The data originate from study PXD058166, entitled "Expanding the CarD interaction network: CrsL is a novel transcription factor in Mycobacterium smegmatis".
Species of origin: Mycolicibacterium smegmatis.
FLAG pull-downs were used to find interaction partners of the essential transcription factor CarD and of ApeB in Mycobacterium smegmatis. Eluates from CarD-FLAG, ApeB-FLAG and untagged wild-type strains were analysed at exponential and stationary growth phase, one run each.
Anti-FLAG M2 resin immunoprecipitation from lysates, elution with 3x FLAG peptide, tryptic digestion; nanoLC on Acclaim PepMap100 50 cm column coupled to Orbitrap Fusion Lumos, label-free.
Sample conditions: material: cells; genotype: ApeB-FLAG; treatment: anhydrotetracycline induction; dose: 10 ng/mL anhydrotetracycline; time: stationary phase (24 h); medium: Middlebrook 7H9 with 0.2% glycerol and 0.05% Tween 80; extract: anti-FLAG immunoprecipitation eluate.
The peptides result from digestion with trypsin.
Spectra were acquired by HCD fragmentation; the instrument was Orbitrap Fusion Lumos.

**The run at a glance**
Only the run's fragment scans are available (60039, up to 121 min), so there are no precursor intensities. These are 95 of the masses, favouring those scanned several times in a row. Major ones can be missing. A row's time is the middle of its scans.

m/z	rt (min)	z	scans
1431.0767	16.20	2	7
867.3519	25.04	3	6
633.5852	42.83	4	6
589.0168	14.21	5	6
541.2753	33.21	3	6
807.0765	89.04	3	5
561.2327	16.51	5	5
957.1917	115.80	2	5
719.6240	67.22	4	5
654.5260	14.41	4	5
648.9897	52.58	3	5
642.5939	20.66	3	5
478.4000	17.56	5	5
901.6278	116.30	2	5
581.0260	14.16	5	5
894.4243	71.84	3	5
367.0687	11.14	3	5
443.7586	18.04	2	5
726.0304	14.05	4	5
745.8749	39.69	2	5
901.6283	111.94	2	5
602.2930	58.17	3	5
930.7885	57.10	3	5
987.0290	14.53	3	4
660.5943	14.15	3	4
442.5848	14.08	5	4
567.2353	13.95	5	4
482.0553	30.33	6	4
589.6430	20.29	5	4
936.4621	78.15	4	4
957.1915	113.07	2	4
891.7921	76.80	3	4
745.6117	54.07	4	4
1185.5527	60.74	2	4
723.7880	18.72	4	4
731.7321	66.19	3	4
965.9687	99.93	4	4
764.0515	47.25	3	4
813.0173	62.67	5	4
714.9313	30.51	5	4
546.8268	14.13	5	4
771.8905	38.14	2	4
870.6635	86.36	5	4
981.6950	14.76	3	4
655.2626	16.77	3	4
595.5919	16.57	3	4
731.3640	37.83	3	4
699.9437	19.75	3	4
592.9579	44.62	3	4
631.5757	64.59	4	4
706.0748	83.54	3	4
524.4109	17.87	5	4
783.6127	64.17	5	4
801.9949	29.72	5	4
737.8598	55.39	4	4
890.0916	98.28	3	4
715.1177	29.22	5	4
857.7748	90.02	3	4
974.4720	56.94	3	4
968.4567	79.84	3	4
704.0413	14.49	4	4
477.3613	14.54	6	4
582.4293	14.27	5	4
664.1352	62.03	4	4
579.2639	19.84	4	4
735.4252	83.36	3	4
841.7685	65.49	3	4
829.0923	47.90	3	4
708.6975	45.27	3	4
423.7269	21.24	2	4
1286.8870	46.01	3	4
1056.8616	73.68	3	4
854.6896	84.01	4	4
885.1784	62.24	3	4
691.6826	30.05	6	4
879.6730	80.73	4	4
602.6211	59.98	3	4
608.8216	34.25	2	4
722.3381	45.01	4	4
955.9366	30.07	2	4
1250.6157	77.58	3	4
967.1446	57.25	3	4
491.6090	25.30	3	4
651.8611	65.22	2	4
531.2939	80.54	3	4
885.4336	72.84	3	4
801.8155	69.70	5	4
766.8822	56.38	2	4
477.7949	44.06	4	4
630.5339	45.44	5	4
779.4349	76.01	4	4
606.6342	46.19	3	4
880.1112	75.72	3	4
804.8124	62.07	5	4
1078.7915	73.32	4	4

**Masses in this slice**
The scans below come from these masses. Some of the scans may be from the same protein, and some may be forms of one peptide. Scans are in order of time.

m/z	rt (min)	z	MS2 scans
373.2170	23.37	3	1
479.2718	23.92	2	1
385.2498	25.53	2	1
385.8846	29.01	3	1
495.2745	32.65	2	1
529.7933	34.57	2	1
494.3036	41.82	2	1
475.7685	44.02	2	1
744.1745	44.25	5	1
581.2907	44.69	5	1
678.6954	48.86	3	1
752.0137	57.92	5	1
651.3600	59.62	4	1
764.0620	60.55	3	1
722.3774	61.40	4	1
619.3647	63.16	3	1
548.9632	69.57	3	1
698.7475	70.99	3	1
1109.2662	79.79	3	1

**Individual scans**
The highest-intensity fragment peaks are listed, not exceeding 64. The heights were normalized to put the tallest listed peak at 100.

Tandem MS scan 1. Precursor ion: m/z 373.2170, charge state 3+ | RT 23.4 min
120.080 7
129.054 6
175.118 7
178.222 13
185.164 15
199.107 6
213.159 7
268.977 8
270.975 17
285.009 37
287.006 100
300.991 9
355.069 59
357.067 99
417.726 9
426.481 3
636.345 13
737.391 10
First choice: LVAPTFDARK, 0.90
Fragment ions:
636.345  y5
737.391  y6
417.726  y7^2
213.159  b2
185.164  a2
120.080  immonium F

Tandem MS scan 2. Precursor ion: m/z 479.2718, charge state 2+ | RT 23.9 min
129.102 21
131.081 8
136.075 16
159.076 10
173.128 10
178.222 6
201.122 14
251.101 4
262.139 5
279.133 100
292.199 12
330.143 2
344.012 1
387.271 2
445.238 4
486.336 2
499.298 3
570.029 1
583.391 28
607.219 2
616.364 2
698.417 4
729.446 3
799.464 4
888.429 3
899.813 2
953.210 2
First choice: SATDPVVIR, 0.99
Fragment ions:
387.271  y3
486.336  y4
583.391  y5
292.199  y5^2
698.417  y6
799.464  y7
159.076  b2
131.081  a2

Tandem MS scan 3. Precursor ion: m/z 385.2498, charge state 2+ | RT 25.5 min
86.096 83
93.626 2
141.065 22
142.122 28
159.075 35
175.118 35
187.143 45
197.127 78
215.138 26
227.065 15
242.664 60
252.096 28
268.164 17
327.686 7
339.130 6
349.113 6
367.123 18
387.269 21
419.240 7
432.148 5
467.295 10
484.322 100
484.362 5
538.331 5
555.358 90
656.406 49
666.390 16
First choice: LTAPVIR, 0.90
Fragment ions:
175.118  y1
387.269  y3
484.322  y4
242.664  y4^2
555.358  y5
656.406  y6
215.138  b2
467.295  y4-NH3
538.331  y5-NH3
197.127  b2-H2O
268.164  b3-H2O
187.143  a2
86.096  immonium L/I

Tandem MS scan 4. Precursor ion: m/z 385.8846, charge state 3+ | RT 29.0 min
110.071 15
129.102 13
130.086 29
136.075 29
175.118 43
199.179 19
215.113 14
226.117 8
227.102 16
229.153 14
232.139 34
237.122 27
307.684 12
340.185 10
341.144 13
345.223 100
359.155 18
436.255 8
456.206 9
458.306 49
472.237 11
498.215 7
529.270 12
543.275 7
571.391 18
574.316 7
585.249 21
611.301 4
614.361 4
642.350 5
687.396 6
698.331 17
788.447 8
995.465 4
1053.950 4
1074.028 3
First choice: DKDPELIIGR, 0.99
Fragment ions:
175.118  y1
232.139  y2
345.223  y3
458.306  y4
571.391  y5
359.155  b3
456.206  b4
585.249  b5
698.331  b6
215.113  y2-NH3
226.117  b2-H2O
227.102  b2-NH3
341.144  b3-H2O
340.185  int. PEL

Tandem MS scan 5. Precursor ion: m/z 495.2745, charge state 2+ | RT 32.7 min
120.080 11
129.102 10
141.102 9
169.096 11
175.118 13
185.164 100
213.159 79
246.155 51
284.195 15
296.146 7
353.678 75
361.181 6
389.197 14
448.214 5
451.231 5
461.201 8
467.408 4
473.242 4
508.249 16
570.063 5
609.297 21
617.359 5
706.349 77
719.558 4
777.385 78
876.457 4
Against scan 1, this peptide measures about 128.09 Da lighter. The peaks in common include that scan's b2. Shifted by that mass, divided by the ion's charge: scan 1's y5 to 508.249 (y4 here), y6 to 609.297 (y5 here), y7^2 to 353.678 (y6^2 here).
First choice: LVAPTFDAR, 0.99
Fragment ions:
175.118  y1
246.155  y2
361.181  y3
508.249  y4
609.297  y5
706.349  y6
353.678  y6^2
777.385  y7
389.197  y7^2
876.457  y8
213.159  b2
284.195  b3
296.146  y5-H2O^2
185.164  a2
141.102  int. AP-CO
169.096  int. AP
461.201  int. PTFD
120.080  immonium F

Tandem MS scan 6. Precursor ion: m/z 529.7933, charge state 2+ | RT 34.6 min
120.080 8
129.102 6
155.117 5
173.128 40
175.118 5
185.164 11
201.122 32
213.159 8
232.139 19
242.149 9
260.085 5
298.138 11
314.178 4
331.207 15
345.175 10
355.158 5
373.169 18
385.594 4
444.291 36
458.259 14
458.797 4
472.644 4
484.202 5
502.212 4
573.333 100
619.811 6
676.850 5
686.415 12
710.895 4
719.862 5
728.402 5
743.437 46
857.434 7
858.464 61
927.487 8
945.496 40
First choice: LSDGIEIVGR, 0.99
Fragment ions:
175.118  y1
232.139  y2
331.207  y3
444.291  y4
573.333  y5
686.415  y6
743.437  y7
858.464  y8
945.496  y9
201.122  b2
373.169  b4
314.178  y3-NH3
927.487  y9-H2O
298.138  b3-H2O
355.158  b4-H2O
173.128  a2
345.175  a4
185.164  int. IV-CO
213.159  int. IV
260.085  int. SDG

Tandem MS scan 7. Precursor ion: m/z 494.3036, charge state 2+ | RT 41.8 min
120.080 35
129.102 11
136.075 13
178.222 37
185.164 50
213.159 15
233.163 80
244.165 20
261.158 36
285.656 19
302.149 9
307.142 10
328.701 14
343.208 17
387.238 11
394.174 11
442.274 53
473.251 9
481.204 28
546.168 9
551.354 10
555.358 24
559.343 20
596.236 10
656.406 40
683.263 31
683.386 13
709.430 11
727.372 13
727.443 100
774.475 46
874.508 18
First choice: LFATLVAPR, 0.99
Fragment ions:
343.208  y3
442.274  y4
555.358  y5
656.406  y6
727.443  y7
874.508  y8
261.158  b2
709.430  y7-H2O
233.163  a2
185.164  int. LV-CO
213.159  int. LV
120.080  immonium F
Likely also present: C(+57.02)LKAPILSDSSC(+57.02)K [z=3] - y2 307.142, y3 394.174, b4 473.251, y4 481.204, y6 683.263, b6 683.386

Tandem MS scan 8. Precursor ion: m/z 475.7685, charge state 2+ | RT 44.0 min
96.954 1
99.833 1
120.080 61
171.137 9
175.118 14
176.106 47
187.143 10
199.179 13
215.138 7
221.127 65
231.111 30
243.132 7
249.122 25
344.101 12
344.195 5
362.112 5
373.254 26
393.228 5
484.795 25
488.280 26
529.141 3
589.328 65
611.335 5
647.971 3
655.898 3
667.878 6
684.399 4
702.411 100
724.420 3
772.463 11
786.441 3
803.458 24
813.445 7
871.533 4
First choice: FTLTDVVR, 0.99
Fragment ions:
175.118  y1
373.254  y3
488.280  y4
589.328  y5
702.411  y6
803.458  y7
249.122  b2
684.399  y6-H2O
393.228  y7-H2O^2
231.111  b2-H2O
344.195  b3-H2O
221.127  a2
187.143  int. TL-CO
215.138  int. TL
120.080  immonium F

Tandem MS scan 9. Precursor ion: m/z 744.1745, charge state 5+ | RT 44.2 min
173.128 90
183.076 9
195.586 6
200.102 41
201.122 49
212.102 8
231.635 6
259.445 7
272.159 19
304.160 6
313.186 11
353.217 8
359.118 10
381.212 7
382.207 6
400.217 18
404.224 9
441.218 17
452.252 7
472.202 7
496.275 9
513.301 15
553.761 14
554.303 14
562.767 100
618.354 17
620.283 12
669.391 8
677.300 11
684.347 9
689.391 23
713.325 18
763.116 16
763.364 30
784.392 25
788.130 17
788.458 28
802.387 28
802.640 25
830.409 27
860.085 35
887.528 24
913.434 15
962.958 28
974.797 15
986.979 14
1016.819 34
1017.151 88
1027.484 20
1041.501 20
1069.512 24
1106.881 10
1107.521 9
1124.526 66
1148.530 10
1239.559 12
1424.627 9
First choice: SLAQLGVGADDIAVISKHDTSTLANDPNETELHER, 0.90
Fragment ions:
304.160  y2
441.218  y3
554.303  y4
784.392  y6
913.434  y7
1027.484  y8
1124.526  y9
562.767  y9^2
1239.559  y10
620.283  y10^2
677.300  y11^2
1424.627  y12
1016.819  y28^3
201.122  b2
272.159  b3
400.217  b4
513.301  b5
669.391  b7
553.761  y9-H2O^2
382.207  b4-H2O
496.275  b5-NH3
173.128  a2
200.102  int. AQ
212.102  int. PN
313.186  int. LAQ
359.118  int. GADD
1017.151  y28^3 iso1
Likely also present: GETQALVVATLGTAR [z=2] - y4 404.224, y6 618.354, y7 689.391, y8 788.458, y9 887.528

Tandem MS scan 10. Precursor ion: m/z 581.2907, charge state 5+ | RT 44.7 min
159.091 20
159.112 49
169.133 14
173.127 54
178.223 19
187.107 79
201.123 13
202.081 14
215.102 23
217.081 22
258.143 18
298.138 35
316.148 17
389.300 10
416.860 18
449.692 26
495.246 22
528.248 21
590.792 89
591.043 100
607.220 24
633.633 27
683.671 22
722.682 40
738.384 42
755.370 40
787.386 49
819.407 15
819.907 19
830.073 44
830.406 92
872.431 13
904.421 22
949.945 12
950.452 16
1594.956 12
First choice: DVTVGAPVDMRPFAVVSGDHNPIHTDR, 0.90
Fragment ions:
528.248  y4
738.384  y6
495.246  y8^2
416.860  y11^3
683.671  y18^3
787.386  y21^3
830.073  y23^3
215.102  b2
316.148  b3
872.431  y16-H2O^2
298.138  b3-H2O
187.107  a2
258.143  int. TVG
830.406  y23^3 iso1

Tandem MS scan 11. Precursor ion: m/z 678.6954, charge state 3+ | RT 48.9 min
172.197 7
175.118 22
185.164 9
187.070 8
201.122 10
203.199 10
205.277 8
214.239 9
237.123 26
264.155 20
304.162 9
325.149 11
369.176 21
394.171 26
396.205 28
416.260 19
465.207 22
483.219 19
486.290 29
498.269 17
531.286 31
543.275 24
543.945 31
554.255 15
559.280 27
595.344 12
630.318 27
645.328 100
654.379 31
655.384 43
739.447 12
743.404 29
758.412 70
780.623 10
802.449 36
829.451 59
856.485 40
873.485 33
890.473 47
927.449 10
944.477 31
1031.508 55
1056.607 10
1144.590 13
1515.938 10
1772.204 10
First choice: TYKPFGPVLSDAINDQLR, 0.99
Fragment ions:
175.118  y1
416.260  y3
531.286  y4
645.328  y5
758.412  y6
829.451  y7
944.477  y8
1031.508  y9
1144.590  y10
396.205  b7^2
890.473  b8
927.449  y8-NH3
630.318  b12-NH3^2
237.123  a2
187.070  int. DA
201.122  int. LS
498.269  int. PFGPV

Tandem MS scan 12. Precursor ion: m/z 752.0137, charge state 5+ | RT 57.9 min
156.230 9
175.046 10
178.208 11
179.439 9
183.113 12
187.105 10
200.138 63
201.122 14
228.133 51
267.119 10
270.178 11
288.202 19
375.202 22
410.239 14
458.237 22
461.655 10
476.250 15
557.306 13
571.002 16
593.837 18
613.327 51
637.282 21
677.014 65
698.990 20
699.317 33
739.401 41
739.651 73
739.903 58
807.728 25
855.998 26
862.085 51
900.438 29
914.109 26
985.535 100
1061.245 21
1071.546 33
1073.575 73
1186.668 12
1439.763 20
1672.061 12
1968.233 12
First choice: NLFTVGAVPEVARPWSSYAPTVVKLPDGSVKLETK, 0.60
Fragment ions:
1073.575  y10
1186.668  y11
593.837  y11^2
855.998  y16^2
571.002  y16^3
985.535  y27^3
1061.245  y30^3
228.133  b2
375.202  b3
476.250  b4
458.237  b4-H2O
557.306  b5-H2O
1439.763  b27-NH3^2
200.138  a2
183.113  int. TV-H2O
187.105  int. SV
201.122  int. TV

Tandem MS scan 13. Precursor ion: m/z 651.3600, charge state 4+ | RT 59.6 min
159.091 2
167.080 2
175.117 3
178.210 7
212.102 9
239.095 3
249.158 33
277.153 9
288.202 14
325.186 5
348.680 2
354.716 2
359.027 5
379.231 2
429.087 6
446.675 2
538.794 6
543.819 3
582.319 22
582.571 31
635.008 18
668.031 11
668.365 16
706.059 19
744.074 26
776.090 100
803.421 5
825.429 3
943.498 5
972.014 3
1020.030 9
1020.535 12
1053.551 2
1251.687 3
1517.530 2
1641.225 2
First choice: YIPNLVPRPFTLDRDFIQEIR, 0.90
Fragment ions:
175.117  y1
288.202  y2
538.794  y8^2
825.429  y13^2
635.008  y15^3
668.031  y16^3
776.090  y19^3
582.319  y19^4
277.153  b2
943.498  y15-NH3^2
249.158  a2
212.102  int. PN
325.186  int. IPN
582.571  y19^4 iso1
668.365  y16^3 iso1

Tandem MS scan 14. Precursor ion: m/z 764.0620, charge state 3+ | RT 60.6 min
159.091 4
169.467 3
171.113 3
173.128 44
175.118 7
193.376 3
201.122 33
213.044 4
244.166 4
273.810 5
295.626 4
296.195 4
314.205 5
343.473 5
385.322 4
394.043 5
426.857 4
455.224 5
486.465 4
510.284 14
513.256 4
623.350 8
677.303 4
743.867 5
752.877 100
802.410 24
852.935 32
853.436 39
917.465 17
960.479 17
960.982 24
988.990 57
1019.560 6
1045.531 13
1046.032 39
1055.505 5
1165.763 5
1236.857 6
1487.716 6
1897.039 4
First choice: SLLGSQTVPWSDIEGLRFER, 0.90
Fragment ions:
175.118  y1
1019.560  y8
510.284  y8^2
752.877  y12^2
802.410  y13^2
852.935  y14^2
960.479  y16^2
988.990  y17^2
1045.531  y18^2
201.122  b2
314.205  b3
1487.716  y12-NH3
743.867  y12-H2O^2
296.195  b3-H2O
173.128  a2
171.113  int. LG
159.091  immonium W
853.436  y14^2 iso1
960.982  y16^2 iso1

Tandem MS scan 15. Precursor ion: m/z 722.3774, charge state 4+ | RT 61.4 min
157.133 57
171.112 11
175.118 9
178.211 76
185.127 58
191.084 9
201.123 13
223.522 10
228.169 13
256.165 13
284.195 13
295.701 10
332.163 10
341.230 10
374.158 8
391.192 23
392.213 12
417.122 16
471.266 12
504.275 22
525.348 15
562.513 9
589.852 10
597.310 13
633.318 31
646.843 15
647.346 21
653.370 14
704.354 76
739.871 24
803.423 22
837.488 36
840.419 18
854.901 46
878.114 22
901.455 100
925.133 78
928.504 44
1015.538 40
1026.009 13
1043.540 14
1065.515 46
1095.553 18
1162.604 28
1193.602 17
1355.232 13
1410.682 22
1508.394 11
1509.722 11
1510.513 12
First choice: LAAIRPSQIDLDDADVKDFVAEISER, 0.99
Fragment ions:
175.118  y1
391.192  y3
504.275  y4
633.318  y5
704.354  y6
803.423  y7
1065.515  y9
1193.602  y10
597.310  y10^2
646.843  y11^2
739.871  y13^2
854.901  y15^2
901.455  y24^3
925.133  y25^3
185.127  b2
256.165  b3
525.348  b5
837.488  b8
157.133  a2
228.169  a3
171.112  int. VA
201.123  int. IS
341.230  int. AIR
417.122  int. DDAD
647.346  y11^2 iso1

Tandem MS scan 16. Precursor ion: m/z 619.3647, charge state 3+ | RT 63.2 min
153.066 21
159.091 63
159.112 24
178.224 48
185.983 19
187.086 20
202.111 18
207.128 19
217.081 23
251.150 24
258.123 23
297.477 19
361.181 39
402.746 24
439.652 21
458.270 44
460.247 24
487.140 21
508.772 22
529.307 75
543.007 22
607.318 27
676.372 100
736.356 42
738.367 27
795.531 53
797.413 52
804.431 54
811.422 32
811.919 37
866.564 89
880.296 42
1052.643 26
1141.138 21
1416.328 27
First choice: KVVIELLAWQFASPVR, 0.90
Fragment ions:
458.270  y4
529.307  y5
676.372  y6
804.431  y7
795.531  b7
866.564  b8
1052.643  b9
258.123  int. AW
159.091  immonium W
Likely also present: HLNGVWGLGERPGVFIEFVADR [z=4] - b2 251.150, y3 361.181, y4 460.247, y5 607.318, y6 736.356

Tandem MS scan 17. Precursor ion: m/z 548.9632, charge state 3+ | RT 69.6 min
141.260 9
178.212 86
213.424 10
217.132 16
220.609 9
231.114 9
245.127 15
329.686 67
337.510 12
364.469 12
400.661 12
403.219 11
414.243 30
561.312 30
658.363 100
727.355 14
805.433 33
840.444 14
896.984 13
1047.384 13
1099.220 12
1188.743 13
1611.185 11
First choice: DAQTPTLLFPFAAPR, 0.90
Fragment ions:
414.243  y4
561.312  y5
658.363  y6
329.686  y6^2
805.433  y7
403.219  y7^2
727.355  b7
840.444  b8
217.132  int. FP-CO
245.127  int. FP

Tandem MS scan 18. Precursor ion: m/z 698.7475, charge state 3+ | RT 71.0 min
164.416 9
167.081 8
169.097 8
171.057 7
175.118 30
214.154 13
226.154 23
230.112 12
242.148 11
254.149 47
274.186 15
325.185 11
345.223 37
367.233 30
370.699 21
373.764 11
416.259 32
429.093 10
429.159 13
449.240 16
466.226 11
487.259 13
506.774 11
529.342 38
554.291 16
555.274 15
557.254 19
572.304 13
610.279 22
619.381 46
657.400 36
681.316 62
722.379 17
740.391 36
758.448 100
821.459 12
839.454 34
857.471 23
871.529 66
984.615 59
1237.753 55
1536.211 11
First choice: QLTSAAVSVPGVLLTQIAAVR, 0.99
Fragment ions:
175.118  y1
274.186  y2
345.223  y3
416.259  y4
529.342  y5
657.400  y6
758.448  y7
871.529  y8
984.615  y9
1237.753  y12
619.381  y12^2
242.148  b2
572.304  b6
857.471  b9
325.185  b3-H2O
554.291  b6-H2O
555.274  b6-NH3
740.391  b8-H2O
839.454  b9-H2O
214.154  a2
230.112  int. TQ
254.149  int. VPG
367.233  int. PGVL

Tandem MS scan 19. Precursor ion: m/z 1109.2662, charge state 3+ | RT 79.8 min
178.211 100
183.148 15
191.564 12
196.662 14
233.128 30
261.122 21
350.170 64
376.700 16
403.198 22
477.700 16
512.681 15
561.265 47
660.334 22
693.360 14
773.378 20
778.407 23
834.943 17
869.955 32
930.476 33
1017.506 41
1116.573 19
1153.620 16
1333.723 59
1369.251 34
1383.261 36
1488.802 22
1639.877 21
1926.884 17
First choice: TTGEDLRLPAVTFATLPLLAEVSGGRVPNPYA, 0.90
Fragment ions:
350.170  y3
561.265  y5
660.334  y6
930.476  y9
1017.506  y10
1116.573  y11
1639.877  y16
773.378  b7
1153.620  b11
1333.723  b26^2
1383.261  b27^2
1488.802  b29^2
778.407  b15-H2O^2
834.943  b16-H2O^2
233.128  int. PY-CO
261.122  int. PY

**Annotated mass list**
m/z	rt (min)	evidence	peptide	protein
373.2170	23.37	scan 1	LVAPTFDARK	Fatty acid synthase (I7GCU8)
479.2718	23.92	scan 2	SATDPVVIR	Low molecular weight protein antigen 6 (A0QUX5)
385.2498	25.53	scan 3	LTAPVIR	Fatty acid synthase (I7GCU8)
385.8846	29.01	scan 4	DKDPELIIGR	Fatty acid synthase (I7GCU8)
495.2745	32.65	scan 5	LVAPTFDAR	Fatty acid synthase (I7GCU8)
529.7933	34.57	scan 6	LSDGIEIVGR	Fatty acid synthase (I7GCU8)
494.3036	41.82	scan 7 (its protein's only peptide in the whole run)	LFATLVAPR	Integral membrane protein (I7FL92) (rests on one peptide)
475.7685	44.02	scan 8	FTLTDVVR	Fatty acid synthase (I7GCU8)
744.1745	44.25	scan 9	SLAQLGVGADDIAVISKHDTSTLANDPNETELHER	Fatty acid synthase (I7GCU8)
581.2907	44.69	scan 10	DVTVGAPVDMRPFAVVSGDHNPIHTDR	Fatty acid synthase (I7GCU8)
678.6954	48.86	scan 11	TYKPFGPVLSDAINDQLR	Fatty acid synthase (I7GCU8)
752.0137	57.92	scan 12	NLFTVGAVPEVARPWSSYAPTVVKLPDGSVKLETK (uncertain)	Fatty acid synthase (I7GCU8), if the peptide is right
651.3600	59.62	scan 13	YIPNLVPRPFTLDRDFIQEIR	Fatty acid synthase (I7GCU8)
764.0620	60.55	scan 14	SLLGSQTVPWSDIEGLRFER	Low molecular weight protein antigen 6 (A0QUX5)
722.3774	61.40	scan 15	LAAIRPSQIDLDDADVKDFVAEISER	Fatty acid synthase (I7GCU8)
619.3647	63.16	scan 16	KVVIELLAWQFASPVR	Fatty acid synthase (I7GCU8)
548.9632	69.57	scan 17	DAQTPTLLFPFAAPR	Fatty acid synthase (I7GCU8)
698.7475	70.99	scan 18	QLTSAAVSVPGVLLTQIAAVR	Fatty acid synthase (I7GCU8)
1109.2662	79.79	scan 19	TTGEDLRLPAVTFATLPLLAEVSGGRVPNPYA	Low molecular weight protein antigen 6 (A0QUX5)

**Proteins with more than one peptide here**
- Scans 1, 3, 4, 5, 6, 8, 9, 10, 11, 13, 15, 16, 17 and 18: 14 peptides of Fatty acid synthase (MSMEI_4637, I7GCU8). These scans cover residues 118-138, 301-310, 363-369, 1019-1026, 1227-1253, 1500-1525, 1604-1634, 1663-1678, 1868-1885, 2043-2052, 2230-2244 and 2875-2909 of its 3089 residues. Scan 12 may belong here too.
- Scans 2, 14 and 19: 3 peptides of Low molecular weight protein antigen 6 (MSMEG_2371, A0QUX5). These scans cover residues 5-13, 70-89 and 98-129 of its 129 residues.